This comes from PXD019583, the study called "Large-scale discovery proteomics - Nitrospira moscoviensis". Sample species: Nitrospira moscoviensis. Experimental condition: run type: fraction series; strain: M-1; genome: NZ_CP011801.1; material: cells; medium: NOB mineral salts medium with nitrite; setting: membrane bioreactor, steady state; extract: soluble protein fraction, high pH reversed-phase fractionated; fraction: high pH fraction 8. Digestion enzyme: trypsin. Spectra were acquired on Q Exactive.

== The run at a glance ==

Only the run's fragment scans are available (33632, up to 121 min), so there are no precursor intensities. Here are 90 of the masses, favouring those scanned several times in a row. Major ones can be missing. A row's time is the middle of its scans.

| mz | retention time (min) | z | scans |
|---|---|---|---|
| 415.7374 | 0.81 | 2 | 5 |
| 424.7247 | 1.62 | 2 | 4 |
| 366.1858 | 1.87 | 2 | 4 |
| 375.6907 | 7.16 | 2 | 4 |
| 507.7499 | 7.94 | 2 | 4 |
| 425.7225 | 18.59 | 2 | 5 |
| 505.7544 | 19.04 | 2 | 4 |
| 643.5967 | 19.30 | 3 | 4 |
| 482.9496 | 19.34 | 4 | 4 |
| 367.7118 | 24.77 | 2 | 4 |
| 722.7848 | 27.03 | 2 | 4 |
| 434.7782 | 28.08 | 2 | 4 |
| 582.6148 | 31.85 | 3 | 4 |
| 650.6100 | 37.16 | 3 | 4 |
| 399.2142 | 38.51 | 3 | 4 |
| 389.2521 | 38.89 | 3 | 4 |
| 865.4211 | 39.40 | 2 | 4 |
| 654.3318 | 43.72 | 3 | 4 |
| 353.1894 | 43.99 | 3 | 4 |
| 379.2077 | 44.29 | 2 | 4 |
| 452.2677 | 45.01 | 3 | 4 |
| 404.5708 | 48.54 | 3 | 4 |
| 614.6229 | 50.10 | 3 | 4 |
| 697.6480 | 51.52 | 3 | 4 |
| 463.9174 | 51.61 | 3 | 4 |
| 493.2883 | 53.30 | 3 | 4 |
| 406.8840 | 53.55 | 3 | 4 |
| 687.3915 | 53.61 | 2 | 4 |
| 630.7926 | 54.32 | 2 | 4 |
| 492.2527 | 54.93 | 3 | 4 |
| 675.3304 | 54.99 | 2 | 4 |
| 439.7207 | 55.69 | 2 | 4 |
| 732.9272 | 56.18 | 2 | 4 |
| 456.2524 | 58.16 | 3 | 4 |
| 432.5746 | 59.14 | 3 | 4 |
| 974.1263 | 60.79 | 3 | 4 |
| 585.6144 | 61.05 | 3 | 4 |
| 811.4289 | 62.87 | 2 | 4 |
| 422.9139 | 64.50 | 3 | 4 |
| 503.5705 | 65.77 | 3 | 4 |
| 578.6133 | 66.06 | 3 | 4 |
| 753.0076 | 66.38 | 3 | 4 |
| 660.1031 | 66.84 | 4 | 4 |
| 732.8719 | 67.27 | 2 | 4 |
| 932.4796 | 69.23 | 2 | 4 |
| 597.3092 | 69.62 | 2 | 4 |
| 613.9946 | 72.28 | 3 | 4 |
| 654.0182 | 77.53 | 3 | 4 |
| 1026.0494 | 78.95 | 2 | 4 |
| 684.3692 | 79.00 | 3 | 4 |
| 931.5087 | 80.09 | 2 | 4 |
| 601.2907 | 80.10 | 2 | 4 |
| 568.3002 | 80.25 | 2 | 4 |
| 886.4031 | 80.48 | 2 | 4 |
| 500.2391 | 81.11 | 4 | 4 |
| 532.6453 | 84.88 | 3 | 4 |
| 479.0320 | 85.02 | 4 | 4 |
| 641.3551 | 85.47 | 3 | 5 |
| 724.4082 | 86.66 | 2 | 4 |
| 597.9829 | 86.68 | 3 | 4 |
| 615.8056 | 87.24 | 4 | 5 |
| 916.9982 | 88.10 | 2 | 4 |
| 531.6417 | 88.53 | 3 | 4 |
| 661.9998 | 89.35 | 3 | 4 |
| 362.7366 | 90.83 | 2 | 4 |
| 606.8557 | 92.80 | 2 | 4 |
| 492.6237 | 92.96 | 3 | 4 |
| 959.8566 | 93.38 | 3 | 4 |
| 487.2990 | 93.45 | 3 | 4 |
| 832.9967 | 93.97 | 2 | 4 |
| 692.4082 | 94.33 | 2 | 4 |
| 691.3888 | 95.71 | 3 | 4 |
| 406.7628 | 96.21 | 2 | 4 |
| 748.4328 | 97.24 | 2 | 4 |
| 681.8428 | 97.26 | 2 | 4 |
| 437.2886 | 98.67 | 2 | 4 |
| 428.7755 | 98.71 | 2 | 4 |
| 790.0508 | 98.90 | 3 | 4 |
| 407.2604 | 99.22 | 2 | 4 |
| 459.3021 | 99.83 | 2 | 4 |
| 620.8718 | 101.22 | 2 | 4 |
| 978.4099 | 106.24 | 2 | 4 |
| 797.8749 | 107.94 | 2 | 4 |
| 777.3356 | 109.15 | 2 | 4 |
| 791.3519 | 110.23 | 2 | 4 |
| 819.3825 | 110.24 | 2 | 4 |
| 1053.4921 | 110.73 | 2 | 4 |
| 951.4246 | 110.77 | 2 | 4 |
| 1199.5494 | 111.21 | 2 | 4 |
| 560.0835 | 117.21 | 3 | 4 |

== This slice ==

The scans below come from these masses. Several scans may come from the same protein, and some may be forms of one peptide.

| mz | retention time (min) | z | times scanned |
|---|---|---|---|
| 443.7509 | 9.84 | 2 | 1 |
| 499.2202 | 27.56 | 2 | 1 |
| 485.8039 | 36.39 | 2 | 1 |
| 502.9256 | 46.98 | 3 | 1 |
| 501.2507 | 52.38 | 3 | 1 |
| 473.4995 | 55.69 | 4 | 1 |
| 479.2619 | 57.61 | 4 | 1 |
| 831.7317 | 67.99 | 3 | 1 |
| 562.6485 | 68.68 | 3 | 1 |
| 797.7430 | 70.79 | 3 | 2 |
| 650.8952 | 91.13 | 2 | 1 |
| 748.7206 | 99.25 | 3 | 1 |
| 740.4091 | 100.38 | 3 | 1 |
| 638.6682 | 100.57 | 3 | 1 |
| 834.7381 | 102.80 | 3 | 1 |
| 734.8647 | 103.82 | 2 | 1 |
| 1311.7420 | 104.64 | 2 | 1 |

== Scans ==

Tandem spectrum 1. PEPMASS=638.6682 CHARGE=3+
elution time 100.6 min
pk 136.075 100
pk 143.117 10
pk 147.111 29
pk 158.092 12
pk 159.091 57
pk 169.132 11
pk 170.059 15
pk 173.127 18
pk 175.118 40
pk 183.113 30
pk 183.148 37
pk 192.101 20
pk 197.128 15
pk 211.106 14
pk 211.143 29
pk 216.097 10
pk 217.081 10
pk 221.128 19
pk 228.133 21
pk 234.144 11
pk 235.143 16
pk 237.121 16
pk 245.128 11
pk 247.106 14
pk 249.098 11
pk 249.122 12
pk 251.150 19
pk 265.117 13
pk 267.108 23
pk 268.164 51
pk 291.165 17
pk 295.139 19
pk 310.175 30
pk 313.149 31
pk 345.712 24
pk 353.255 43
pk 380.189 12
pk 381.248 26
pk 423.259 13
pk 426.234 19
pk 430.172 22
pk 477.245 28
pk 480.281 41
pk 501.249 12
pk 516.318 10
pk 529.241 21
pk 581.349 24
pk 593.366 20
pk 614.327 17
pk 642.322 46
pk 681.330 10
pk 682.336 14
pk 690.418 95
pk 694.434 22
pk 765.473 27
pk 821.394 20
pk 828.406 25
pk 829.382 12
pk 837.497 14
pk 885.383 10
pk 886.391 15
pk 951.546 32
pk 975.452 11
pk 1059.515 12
Peak assignments: 147.11 [y1 +K] | 310.18 [y2 +Y] | 423.26 [y3 +L] | 480.28 [y4 +G] | 593.37 [y5 +L] | 690.42 [y6 +P] | 345.71 [y6^2] | 837.50 [y7 +F] | 529.24 [b4] | 642.32 [b5 +L] | 828.41 [b6 +W] | 245.13 [b2-H2O] | 235.14 [a2] | 614.33 [a5] | 268.16 [internal PLG] | 380.19 [internal EHL] | 381.25 [internal PLGL] | 430.17 [internal YEH] | 136.08 [Imm-Y] | 159.09 [Imm-W]
Match: VYEHLWFTFPLGLYK at M+1
Confidence in the match: very high
Protein: Uncharacterized protein (NITMOv2_4145, A0A0K2GIT5)

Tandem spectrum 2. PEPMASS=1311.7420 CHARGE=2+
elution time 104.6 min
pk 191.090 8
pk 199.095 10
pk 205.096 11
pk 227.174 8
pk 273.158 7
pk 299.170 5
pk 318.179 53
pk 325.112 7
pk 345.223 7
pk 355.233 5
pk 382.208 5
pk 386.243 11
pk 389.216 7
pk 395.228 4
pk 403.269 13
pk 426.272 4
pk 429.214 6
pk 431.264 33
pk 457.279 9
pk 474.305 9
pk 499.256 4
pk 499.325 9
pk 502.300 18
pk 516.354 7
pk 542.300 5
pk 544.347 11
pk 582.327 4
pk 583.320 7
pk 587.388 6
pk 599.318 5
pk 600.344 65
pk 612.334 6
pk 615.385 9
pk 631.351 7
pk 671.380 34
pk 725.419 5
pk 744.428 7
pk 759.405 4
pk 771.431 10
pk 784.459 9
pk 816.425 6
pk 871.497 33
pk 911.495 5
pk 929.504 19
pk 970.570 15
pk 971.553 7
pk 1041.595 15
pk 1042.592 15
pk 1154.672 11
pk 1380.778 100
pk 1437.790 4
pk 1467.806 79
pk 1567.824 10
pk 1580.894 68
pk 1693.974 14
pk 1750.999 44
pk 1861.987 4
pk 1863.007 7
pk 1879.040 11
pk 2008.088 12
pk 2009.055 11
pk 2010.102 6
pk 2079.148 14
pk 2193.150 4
Peak assignments: 345.22 [y3 +GLR] | 600.34 [y6 +PSA] | 671.38 [y7 +A] | 784.46 [y8 +L] | 871.50 [y9 +S] | 970.57 [y10 +V] | 1041.60 [y11 +A] | 1154.67 [y12 +L] | 1380.78 [y14 +PE] | 1467.81 [y15 +S] | 1580.89 [y16 +L] | 1693.97 [y17 +I] | 1751.00 [y18 +G] | 1879.04 [y19 +Q] | 2008.09 [y20 +E] | 2079.15 [y21 +A] | 205.10 [b2 +GF] | 318.18 [b3 +L] | 431.26 [b4 +L] | 544.35 [b5 +L] | 615.39 [b6 +A] | 744.43 [b7 +E] | 929.50 [b9 +QG] | 1042.59 [b10 +I] | 582.33 [y6-H2O] | 583.32 [y6-NH3] | 911.50 [b9-H2O] | 403.27 [a4] | 516.35 [a5] | 587.39 [a6] | 227.17 [internal LL] | 299.17 [internal QGI]
Match: GFLLLAEQGILSPELAVSLAPSAGLR
Confidence in the match: very high
Protein: DUF86 domain-containing protein (NITMOv2_2742, A0A0K2GEW4)

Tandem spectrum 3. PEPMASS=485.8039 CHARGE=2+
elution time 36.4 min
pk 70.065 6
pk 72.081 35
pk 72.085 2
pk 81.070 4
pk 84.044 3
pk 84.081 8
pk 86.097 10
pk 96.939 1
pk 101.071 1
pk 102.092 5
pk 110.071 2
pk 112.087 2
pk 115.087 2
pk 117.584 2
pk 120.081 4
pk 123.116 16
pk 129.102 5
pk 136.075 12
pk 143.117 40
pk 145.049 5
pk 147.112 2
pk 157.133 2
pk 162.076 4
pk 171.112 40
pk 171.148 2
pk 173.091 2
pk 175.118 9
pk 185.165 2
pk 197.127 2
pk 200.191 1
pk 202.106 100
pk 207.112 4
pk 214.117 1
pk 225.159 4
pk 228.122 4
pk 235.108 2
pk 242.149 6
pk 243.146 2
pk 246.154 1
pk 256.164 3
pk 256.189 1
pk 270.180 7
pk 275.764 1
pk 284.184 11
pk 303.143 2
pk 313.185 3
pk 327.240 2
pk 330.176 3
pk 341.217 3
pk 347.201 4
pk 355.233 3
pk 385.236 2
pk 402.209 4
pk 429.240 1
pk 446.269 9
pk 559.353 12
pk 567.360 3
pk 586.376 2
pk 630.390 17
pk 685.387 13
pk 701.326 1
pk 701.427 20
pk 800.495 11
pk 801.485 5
Peak assignments: 175.12 [y1 +R] | 246.15 [y2 +A] | 347.20 [y3 +T] | 446.27 [y4 +V] | 559.35 [y5 +I] | 630.39 [y6 +A] | 701.43 [y7 +A] | 800.50 [y8 +V] | 171.11 [b2 +AV] | 270.18 [b3 +V] | 341.22 [b4 +A] | 330.18 [y3-NH3] | 429.24 [y4-NH3] | 143.12 [a2] | 173.09 [internal TA] | 242.15 [internal VAA] | 256.16 [internal AAI] | 355.23 [internal VAAI] | 72.08 [Imm-V] | 86.10 [Imm-L/I] | 112.09 [Imm-R-NH3]
Match: AVVAAIVTAR
Confidence in the match: very high
Protein: Uncharacterized protein (NITMOv2_4623, A0A0K2GJG6)

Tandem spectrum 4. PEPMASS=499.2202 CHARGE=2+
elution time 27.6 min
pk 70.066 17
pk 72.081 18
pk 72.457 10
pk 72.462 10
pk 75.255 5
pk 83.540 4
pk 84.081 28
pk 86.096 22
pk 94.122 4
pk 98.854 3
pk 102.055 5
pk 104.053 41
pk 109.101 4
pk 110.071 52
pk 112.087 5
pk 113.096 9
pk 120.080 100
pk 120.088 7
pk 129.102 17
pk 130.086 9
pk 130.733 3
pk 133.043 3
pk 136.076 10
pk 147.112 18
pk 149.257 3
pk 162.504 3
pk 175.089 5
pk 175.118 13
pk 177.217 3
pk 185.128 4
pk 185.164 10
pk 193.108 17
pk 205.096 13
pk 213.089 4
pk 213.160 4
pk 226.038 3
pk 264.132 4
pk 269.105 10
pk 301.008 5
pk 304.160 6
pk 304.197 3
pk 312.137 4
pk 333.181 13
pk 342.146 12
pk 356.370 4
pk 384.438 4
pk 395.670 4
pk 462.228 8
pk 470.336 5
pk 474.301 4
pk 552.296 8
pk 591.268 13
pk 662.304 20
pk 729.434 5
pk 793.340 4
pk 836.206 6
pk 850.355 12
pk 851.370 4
Peak assignments: 175.12 [y1 +R] | 333.18 [y3 +TG] | 462.23 [y4 +E] | 591.27 [y5 +E] | 662.30 [y6 +A] | 793.34 [y7 +M] | 850.36 [y8 +G] | 205.10 [b2 +FG] | 102.06 [Imm-E] | 104.05 [Imm-M] | 112.09 [Imm-R-NH3] | 120.08 [Imm-F]
Match: FGMAEETGR
Confidence in the match: very high
Protein: Uncharacterized protein (NITMOv2_4623, A0A0K2GJG6)

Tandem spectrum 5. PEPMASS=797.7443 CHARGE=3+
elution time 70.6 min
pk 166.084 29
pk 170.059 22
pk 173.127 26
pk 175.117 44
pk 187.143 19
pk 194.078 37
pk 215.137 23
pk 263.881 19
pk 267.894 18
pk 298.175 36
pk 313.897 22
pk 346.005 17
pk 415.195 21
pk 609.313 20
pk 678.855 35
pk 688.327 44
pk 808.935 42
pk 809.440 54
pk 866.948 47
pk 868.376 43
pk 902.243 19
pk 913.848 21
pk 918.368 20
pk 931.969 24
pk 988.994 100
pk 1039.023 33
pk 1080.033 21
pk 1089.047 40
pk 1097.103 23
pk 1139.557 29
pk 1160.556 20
Peak assignments: 175.12 [y1 +R] | 678.86 [y11^2] | 808.94 [y13^2 +FL] | 931.97 [y15^2 +MD] | 988.99 [y16^2 +N] | 1089.05 [y18^2 +TV] | 1139.56 [y19^2 +T] | 215.14 [b2 +IT] | 1080.03 [y18-H2O^2] | 298.18 [b3-H2O] | 187.14 [a2] | 809.44 [y13^2 iso1]
Match: ITTVNMDFLSHYRPQTNVVR
Confidence in the match: high
Protein: Uncharacterized protein (NITMOv2_4623, A0A0K2GJG6)

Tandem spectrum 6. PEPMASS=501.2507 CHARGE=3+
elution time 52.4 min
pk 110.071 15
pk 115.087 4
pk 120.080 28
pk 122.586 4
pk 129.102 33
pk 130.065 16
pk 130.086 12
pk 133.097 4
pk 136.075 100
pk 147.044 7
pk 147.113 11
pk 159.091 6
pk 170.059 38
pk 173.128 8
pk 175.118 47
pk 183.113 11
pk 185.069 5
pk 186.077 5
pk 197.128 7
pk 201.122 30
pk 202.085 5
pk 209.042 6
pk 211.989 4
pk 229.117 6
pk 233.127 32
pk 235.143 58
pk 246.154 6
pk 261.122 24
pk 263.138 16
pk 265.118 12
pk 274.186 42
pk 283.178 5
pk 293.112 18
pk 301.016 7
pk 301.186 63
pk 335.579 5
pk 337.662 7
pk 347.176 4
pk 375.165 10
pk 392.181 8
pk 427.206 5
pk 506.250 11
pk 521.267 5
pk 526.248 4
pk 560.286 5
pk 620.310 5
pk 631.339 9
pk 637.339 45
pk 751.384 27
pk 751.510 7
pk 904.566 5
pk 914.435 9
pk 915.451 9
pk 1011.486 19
Peak assignments: 175.12 [y1 +R] | 427.21 [y3 +HD] | 637.34 [y5 +PL] | 751.38 [y6 +N] | 914.44 [y7 +Y] | 1011.49 [y8 +P] | 506.25 [y8^2] | 620.31 [y10^2 +EV] | 263.14 [b2 +VY] | 392.18 [b3 +E] | 235.14 [a2] | 197.13 [internal VP] | 201.12 [internal EV-CO] | 229.12 [internal EV] | 233.13 [internal PY-CO] | 261.12 [internal PY] | 265.12 [internal YE-CO] | 293.11 [internal YE] | 375.17 [internal PYN] | 110.07 [Imm-H] | 136.08 [Imm-Y]
Match: VYEVPYNPLHDR
Confidence in the match: very high
Protein: Adenosine 5'-phosphosulfate reductase (cysH, A0A0K2G739)

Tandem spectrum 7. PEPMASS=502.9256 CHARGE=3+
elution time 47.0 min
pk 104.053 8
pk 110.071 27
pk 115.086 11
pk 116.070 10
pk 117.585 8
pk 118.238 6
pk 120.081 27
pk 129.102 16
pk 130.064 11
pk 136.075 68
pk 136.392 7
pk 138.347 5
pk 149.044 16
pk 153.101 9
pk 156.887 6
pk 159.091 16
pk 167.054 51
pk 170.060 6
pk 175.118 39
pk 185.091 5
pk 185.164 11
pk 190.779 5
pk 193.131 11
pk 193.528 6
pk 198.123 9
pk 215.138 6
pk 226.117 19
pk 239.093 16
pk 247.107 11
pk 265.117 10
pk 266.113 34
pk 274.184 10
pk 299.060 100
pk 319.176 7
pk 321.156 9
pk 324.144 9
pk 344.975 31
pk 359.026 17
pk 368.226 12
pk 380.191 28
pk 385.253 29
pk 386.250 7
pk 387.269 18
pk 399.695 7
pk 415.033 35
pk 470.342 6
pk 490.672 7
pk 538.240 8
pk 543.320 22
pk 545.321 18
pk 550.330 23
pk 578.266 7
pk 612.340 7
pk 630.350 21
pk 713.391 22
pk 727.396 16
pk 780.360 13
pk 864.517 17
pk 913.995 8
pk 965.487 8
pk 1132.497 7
Peak assignments: 175.12 [y1 +R] | 385.25 [y3 +PI] | 193.13 [y3^2] | 543.32 [y5 +GT] | 630.35 [y6 +S] | 727.40 [y7 +P] | 380.19 [b3 +LEH] | 780.36 [b6 +WVD] | 368.23 [y3-NH3] | 612.34 [y6-H2O] | 215.14 [a2] | 538.24 [internal HWVD] | 110.07 [Imm-H] | 159.09 [Imm-W]
Match: LEHWVDPSGTPIR
Confidence in the match: very high
Protein: Uncharacterized protein (NITMOv2_4145, A0A0K2GIT5)

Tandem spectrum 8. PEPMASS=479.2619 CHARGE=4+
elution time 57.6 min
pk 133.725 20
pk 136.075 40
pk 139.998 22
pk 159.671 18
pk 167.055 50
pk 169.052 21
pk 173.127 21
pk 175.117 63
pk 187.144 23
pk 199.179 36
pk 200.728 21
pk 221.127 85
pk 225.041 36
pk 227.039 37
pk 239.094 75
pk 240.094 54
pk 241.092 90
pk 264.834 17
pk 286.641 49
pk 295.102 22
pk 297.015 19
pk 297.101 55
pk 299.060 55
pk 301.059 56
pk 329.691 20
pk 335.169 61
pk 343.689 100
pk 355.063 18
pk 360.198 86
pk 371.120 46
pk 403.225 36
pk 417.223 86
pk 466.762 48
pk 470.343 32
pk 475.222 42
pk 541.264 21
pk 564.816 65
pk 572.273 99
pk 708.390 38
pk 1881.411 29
Peak assignments: 175.12 [y1 +R] | 360.20 [y4 +AGG] | 475.22 [y5 +D] | 572.27 [y6 +P] | 286.64 [y6^2] | 335.17 [y7^2 +P] | 343.69 [b6^2] | 417.22 [b7^2 +F] | 466.76 [b8^2 +V] | 564.82 [b10-H2O^2]
Match: HALLNHFVITVPPDAGGR
Confidence in the match: high
Protein: Uncharacterized protein (NITMOv2_4145, A0A0K2GIT5)

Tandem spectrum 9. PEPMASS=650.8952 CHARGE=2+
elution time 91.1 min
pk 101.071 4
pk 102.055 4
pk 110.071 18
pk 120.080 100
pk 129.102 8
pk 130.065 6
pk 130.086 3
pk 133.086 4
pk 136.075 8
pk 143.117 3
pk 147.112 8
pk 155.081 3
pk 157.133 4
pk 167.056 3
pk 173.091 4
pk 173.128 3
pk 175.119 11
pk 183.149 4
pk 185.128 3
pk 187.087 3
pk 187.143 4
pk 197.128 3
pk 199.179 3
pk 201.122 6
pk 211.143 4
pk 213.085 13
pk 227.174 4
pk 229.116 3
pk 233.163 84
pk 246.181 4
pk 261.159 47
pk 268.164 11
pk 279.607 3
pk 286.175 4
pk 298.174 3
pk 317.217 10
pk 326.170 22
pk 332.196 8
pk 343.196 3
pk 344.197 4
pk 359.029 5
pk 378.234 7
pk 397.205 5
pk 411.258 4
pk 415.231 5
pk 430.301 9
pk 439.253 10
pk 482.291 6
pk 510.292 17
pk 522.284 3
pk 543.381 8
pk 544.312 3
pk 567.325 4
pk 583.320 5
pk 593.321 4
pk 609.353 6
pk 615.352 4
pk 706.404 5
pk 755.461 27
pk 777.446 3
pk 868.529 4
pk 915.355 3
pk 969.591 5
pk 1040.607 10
Peak assignments: 147.11 [y1 +K] | 246.18 [y2 +V] | 317.22 [y3 +A] | 430.30 [y4 +L] | 543.38 [y5 +I] | 755.46 [y7 +PD] | 378.23 [y7^2] | 969.59 [y9 +TL] | 261.16 [b2 +FL] | 332.20 [b3 +A] | 129.10 [y1-H2O] | 130.09 [y1-NH3] | 415.23 [b4-H2O] | 233.16 [a2] | 155.08 [internal AT-H2O] | 157.13 [internal LA-CO] | 173.09 [internal AT] | 183.15 [internal LP-CO] | 185.13 [internal LA] | 199.18 [internal IL-CO] | 201.12 [internal DI-CO] | 211.14 [internal LP] | 213.09 [internal PD] | 227.17 [internal IL] | 229.12 [internal DI] | 268.16 [internal LAT-H2O] | 286.18 [internal LAT] | 326.17 [internal LPD] | 439.25 [internal LPDI] | 510.29 [internal PDILA] | 609.35 [internal PDILAV] | 120.08 [Imm-F]
Match: FLATLPDILAVK
Confidence in the match: very high
Protein: Uncharacterized protein (NITMOv2_4623, A0A0K2GJG6)

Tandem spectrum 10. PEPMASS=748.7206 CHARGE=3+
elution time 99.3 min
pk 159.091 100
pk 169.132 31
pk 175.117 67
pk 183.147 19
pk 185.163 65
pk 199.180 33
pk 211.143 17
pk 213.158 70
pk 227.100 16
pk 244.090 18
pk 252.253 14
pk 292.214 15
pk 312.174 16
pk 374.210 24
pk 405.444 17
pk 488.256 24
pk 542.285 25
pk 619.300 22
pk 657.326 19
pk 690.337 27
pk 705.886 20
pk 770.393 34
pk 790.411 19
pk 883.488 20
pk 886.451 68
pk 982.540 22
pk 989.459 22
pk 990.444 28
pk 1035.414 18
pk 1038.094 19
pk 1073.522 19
Peak assignments: 175.12 [y1 +R] | 312.17 [y2 +H] | 542.29 [y4 +MV] | 770.39 [y6 +LD] | 883.49 [y7 +L] | 982.54 [y8 +V] | 213.16 [b2 +IV] | 690.34 [y12-NH3^2] | 185.16 [a2]
Match: IVLAC(cam)SFGAEDVVLLDMVHR
Confidence in the match: high
Protein: Adenosine 5'-phosphosulfate reductase (cysH, A0A0K2G739)

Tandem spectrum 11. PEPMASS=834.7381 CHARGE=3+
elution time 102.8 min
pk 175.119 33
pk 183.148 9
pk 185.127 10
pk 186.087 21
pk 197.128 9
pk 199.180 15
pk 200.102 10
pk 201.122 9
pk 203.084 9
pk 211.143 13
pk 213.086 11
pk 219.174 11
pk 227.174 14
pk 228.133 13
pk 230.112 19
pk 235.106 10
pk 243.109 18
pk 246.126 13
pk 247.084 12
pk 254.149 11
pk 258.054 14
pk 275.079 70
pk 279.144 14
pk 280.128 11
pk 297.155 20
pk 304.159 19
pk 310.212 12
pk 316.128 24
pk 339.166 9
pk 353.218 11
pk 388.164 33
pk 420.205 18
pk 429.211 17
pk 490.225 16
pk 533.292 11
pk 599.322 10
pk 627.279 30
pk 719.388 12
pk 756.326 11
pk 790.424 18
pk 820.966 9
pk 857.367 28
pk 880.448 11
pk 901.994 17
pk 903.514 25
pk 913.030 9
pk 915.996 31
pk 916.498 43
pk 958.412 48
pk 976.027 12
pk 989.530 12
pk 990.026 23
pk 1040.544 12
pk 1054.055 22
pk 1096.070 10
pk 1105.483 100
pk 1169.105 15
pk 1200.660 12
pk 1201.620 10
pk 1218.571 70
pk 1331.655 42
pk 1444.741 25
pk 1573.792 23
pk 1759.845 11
Peak assignments: 175.12 [y1 +R] | 304.16 [y2 +E] | 490.23 [y4 +GE] | 627.28 [y5 +H] | 756.33 [y6 +E] | 857.37 [y7 +T] | 958.41 [y8 +T] | 1105.48 [y9 +F] | 1218.57 [y10 +L] | 1331.66 [y11 +L] | 1444.74 [y12 +L] | 1573.79 [y13 +E] | 1759.85 [y14 +W] | 880.45 [y14^2] | 275.08 [b2 +NC(cam)] | 388.16 [b3 +L] | 258.05 [b2-NH3] | 247.08 [a2] | 186.09 [internal NA] | 228.13 [internal LN] | 243.11 [internal NAG] | 316.13 [internal WE] | 429.21 [internal LWE]
Match: NC(cam)LNAGLWELLLFTTEHGEER
Confidence in the match: very high
Protein: Uncharacterized protein (NITMOv2_4145, A0A0K2GIT5)
Probable co-eluting peptide: LIDRPLRPLFPEGYYFETQVIASVLSADK [z=4] - 227.17 [b2] | 420.21 [y4] | 533.29 [y5] | 719.39 [y7] | 790.42 [y8] | 903.51 [y9]

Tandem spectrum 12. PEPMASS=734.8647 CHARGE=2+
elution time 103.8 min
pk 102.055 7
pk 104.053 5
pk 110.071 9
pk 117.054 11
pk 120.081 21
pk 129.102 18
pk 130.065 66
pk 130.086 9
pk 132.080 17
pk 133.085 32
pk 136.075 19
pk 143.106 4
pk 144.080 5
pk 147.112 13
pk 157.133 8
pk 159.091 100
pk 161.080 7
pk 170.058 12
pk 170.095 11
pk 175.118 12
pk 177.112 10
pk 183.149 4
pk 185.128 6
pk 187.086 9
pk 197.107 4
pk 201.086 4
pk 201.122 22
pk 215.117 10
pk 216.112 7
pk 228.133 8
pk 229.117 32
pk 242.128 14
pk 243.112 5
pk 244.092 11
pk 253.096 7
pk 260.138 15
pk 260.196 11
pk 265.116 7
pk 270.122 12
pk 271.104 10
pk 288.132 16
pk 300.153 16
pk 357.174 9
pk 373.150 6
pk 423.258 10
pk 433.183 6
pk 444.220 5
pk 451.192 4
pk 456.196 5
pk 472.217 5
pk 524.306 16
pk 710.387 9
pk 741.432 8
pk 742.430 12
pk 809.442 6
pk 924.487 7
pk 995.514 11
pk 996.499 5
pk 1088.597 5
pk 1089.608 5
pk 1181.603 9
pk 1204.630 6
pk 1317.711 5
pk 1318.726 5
Peak assignments: 147.11 [y1 +K] | 260.20 [y2 +I] | 423.26 [y3 +Y] | 524.31 [y4 +T] | 710.39 [y5 +W] | 809.44 [y6 +V] | 924.49 [y7 +D] | 995.51 [y8 +A] | 1181.60 [y9 +W] | 288.13 [b2 +WT] | 129.10 [y1-H2O] | 130.09 [y1-NH3] | 270.12 [b2-H2O] | 456.20 [b3-H2O] | 260.14 [a2] | 373.15 [internal WAD] | 433.18 [internal WTY-H2O] | 451.19 [internal WTY] | 472.22 [internal WADV] | 136.08 [Imm-Y] | 159.09 [Imm-W]
Match: WTWADVWTYIK
Confidence in the match: very high
Protein: Adenosine 5'-phosphosulfate reductase (cysH, A0A0K2G739)

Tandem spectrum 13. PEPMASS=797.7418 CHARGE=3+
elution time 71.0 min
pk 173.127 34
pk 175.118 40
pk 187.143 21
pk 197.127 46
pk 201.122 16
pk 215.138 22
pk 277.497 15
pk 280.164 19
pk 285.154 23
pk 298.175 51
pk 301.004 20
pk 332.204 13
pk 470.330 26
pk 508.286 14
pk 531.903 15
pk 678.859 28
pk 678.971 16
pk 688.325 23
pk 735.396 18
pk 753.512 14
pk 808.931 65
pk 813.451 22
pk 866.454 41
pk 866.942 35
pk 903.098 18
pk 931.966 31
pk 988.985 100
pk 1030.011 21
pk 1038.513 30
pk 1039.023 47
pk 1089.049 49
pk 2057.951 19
The same precursor as scan 5 and at about the same time. The peaks in common include scan 5's b2, y1, y11^2, y13^2, y15^2, y16^2 and y18^2.
Peak assignments: 175.12 [y1 +R] | 813.45 [y7] | 678.86 [y11^2] | 735.40 [y12^2 +L] | 808.93 [y13^2 +F] | 866.45 [y14^2 +D] | 931.97 [y15^2 +M] | 988.99 [y16^2 +N] | 1038.51 [y17^2 +V] | 1089.05 [y18^2 +T] | 215.14 [b2 +IT] | 1030.01 [y17-NH3^2] | 197.13 [b2-H2O] | 298.18 [b3-H2O] | 187.14 [a2] | 173.13 [internal TV-CO] | 201.12 [internal TV] | 1039.02 [y17^2 iso1]
Match: ITTVNMDFLSHYRPQTNVVR
Confidence in the match: very high
Protein: Uncharacterized protein (NITMOv2_4623, A0A0K2GJG6)

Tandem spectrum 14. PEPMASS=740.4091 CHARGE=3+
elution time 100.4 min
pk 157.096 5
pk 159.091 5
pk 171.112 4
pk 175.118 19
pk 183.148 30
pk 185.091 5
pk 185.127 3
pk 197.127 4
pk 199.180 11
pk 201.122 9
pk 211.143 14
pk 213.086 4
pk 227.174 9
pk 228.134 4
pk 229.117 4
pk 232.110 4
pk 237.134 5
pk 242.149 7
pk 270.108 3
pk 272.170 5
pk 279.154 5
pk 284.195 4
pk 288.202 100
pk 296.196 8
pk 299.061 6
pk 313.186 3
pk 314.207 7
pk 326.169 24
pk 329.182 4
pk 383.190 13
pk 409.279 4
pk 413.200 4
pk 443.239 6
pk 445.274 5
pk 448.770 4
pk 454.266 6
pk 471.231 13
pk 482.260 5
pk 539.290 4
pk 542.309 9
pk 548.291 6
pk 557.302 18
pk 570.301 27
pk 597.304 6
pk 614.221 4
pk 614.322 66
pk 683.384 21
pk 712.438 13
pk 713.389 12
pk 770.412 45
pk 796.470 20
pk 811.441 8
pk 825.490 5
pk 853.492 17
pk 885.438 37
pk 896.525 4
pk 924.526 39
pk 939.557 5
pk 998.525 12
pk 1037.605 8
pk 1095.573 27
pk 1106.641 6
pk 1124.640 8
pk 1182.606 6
Peak assignments: 175.12 [y1 +R] | 288.20 [y2 +I] | 557.30 [y5 +PGD] | 279.15 [y5^2] | 614.32 [y6 +G] | 713.39 [y7 +V] | 770.41 [y8 +G] | 885.44 [y9 +D] | 998.53 [y10 +L] | 1095.57 [y11 +P] | 548.29 [y11^2] | 1182.61 [y12 +S] | 171.11 [b2 +GL] | 471.23 [b4 +YH] | 570.30 [b5 +V] | 683.38 [b6 +L] | 796.47 [b7 +L] | 853.49 [b8 +G] | 924.53 [b9 +A] | 1037.61 [b10 +L] | 1124.64 [b11 +S] | 539.29 [y5-H2O] | 443.24 [a4] | 542.31 [a5] | 825.49 [a8] | 896.53 [a9] | 157.10 [internal GV] | 183.15 [internal PL-CO] | 185.09 [internal SP] | 185.13 [internal AL] | 199.18 [internal LL-CO] | 201.12 [internal LS] | 211.14 [internal PL] | 227.17 [internal LL] | 229.12 [internal LD] | 237.13 [internal HV] | 242.15 [internal LGA] | 270.11 [internal PGD] | 284.20 [internal LLG] | 326.17 [internal PLD] | 329.18 [internal GALS] | 383.19 [internal PLDG] | 413.20 [internal SPLD] | 482.26 [internal PLDGV]
Match: GLYHVLLGALSPLDGVGPGDIR
Confidence in the match: very high
Protein: Recombination protein RecR (recR, A0A0K2G6P5)

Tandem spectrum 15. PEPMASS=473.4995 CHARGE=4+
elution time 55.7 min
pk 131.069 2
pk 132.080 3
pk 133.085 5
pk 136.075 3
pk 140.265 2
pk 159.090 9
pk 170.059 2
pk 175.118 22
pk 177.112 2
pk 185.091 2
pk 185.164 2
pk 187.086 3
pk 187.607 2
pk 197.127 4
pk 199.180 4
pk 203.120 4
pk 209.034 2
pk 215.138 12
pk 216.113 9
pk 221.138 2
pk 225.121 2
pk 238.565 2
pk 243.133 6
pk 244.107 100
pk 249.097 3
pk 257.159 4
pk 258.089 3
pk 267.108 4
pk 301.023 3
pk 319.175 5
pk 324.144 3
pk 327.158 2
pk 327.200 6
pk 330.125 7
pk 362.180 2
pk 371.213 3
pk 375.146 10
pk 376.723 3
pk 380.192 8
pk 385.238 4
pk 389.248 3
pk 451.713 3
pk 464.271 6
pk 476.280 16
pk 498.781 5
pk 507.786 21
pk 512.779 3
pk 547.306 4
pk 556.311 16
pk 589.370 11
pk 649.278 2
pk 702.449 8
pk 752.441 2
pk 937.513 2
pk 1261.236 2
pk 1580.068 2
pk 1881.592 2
Compared with scan 7, the neutral mass is about 384.21 Da heavier. Recurring here: scan 7's b3 and y1. Shifted by that mass, divided by the ion's charge: that scan's y3^2 to 385.24 (y6^2 here).
Peak assignments: 175.12 [y1 +R] | 385.24 [y6^2] | 257.16 [y6^3] | 464.27 [y8^2 +GT] | 507.79 [y9^2 +S] | 556.31 [y10^2 +P] | 371.21 [y10^3] | 243.13 [b2 +LE] | 380.19 [b3 +H] | 752.44 [y6-NH3] | 376.72 [y6-NH3^2] | 498.78 [y9-H2O^2] | 547.31 [y10-H2O^2] | 225.12 [b2-H2O] | 362.18 [b3-H2O] | 215.14 [a2] | 159.09 [Imm-W]
Match: LEHWVDPSGTPIRLDR
Confidence in the match: high
Protein: Uncharacterized protein (NITMOv2_4145, A0A0K2GIT5)

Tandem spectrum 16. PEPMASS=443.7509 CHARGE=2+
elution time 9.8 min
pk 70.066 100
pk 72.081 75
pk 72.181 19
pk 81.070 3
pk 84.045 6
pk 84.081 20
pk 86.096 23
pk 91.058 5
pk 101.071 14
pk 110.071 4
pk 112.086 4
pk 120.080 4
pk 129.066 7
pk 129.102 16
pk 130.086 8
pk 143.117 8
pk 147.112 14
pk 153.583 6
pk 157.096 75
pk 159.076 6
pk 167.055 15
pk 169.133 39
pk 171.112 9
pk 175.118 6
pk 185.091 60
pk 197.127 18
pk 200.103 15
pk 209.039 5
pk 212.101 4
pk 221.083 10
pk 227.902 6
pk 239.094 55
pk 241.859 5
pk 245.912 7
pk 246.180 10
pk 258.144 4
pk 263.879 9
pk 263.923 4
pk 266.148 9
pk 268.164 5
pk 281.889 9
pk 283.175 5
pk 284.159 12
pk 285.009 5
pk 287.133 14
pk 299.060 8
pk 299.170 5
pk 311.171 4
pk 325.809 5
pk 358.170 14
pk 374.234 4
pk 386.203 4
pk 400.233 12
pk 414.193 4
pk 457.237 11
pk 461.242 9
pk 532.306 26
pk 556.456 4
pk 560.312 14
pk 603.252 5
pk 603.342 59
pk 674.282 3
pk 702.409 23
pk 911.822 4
Peak assignments: -
Match: no peptide assigned

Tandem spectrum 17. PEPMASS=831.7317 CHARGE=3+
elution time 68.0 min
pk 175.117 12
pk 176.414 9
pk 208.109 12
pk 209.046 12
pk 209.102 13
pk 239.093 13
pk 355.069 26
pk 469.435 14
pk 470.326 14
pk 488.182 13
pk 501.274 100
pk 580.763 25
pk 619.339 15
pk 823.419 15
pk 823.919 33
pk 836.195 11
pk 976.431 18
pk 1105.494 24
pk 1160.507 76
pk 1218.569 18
Peak assignments: 175.12 [y1 +R] | 501.27 [y5] | 976.43 [y10] | 1160.51 [y12 +PS] | 580.76 [y12^2] | 209.10 [b2 +AH] | 1105.49 [b10] | 1218.57 [b11 +L]
Match: AHPAIQWEGDLIPSGESSDPAASR at M+2
Confidence in the match: high
Protein: Uncharacterized protein (NITMOv2_0424, A0A0K2G7F0)

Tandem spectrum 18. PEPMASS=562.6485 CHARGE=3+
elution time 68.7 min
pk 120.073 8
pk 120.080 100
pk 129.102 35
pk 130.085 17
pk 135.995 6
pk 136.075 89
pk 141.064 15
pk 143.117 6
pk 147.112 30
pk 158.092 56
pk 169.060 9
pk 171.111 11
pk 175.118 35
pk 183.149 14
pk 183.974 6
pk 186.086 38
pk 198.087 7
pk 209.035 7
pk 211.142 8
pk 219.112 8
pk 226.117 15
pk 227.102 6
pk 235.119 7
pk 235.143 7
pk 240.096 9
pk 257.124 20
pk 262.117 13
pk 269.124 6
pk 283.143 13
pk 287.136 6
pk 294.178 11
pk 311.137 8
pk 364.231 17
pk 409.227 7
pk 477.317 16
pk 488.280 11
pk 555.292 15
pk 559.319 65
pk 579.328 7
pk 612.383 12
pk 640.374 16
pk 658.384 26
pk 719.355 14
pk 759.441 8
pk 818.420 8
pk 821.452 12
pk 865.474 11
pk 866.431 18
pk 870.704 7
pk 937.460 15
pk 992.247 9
Peak assignments: 175.12 [y1 +R] | 488.28 [y4 +AIE] | 559.32 [y5 +A] | 658.38 [y6 +V] | 821.45 [y7 +Y] | 364.23 [b3 +LLH] | 477.32 [b4 +L] | 640.37 [b5 +Y] | 158.09 [y1-NH3] | 287.14 [y2-NH3] | 612.38 [a5] | 136.08 [Imm-Y]
Match: LLHLYPQYVAAIER
Confidence in the match: very high
Protein: DUF86 domain-containing protein (NITMOv2_2742, A0A0K2GEW4)

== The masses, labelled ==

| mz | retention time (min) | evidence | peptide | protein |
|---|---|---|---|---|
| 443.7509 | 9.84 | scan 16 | not assigned | - |
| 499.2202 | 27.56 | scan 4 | FGMAEETGR | Uncharacterized protein (A0A0K2GJG6) |
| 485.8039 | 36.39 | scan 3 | AVVAAIVTAR | Uncharacterized protein (A0A0K2GJG6) |
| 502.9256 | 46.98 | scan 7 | LEHWVDPSGTPIR | Uncharacterized protein (A0A0K2GIT5) |
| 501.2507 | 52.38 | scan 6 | VYEVPYNPLHDR | cysH |
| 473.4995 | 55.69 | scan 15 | LEHWVDPSGTPIRLDR | Uncharacterized protein (A0A0K2GIT5) |
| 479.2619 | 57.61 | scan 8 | HALLNHFVITVPPDAGGR | Uncharacterized protein (A0A0K2GIT5) |
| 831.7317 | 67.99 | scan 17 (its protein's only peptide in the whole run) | AHPAIQWEGDLIPSGESSDPAASR at M+2 | Uncharacterized protein (A0A0K2G7F0) (rests on one peptide) |
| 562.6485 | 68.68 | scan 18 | LLHLYPQYVAAIER | DUF86 domain-containing protein (A0A0K2GEW4) |
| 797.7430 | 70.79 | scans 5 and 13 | ITTVNMDFLSHYRPQTNVVR | Uncharacterized protein (A0A0K2GJG6) |
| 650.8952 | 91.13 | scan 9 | FLATLPDILAVK | Uncharacterized protein (A0A0K2GJG6) |
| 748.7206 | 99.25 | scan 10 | IVLAC(cam)SFGAEDVVLLDMVHR | cysH |
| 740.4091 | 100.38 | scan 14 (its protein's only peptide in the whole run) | GLYHVLLGALSPLDGVGPGDIR | recR (rests on one peptide) |
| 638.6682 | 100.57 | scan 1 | VYEHLWFTFPLGLYK at M+1 | Uncharacterized protein (A0A0K2GIT5) |
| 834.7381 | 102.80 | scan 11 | NC(cam)LNAGLWELLLFTTEHGEER | Uncharacterized protein (A0A0K2GIT5) |
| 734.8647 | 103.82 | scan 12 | WTWADVWTYIK | cysH |
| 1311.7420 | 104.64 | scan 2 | GFLLLAEQGILSPELAVSLAPSAGLR | DUF86 domain-containing protein (A0A0K2GEW4) |

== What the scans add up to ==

- Scans 1, 7, 8, 11 and 15: 5 peptides of Uncharacterized protein (NITMOv2_4145, A0A0K2GIT5). These scans cover residues 168-203, 221-236 and 441-458 of its 458 residues.
- Scans 2 and 18: 2 peptides of DUF86 domain-containing protein (NITMOv2_2742, A0A0K2GEW4). These scans cover residues 77-102 and 124-137 of its 146 residues.
- Scans 3, 4, 5, 9 and 13: 4 peptides of Uncharacterized protein (NITMOv2_4623, A0A0K2GJG6). These scans cover residues 56-67, 71-80, 147-155 and 279-298 of its 332 residues.
- Scans 6, 10 and 12: 3 peptides of Adenosine 5'-phosphosulfate reductase (cysH, A0A0K2G739). These scans cover residues 40-59 and 178-200 of its 238 residues.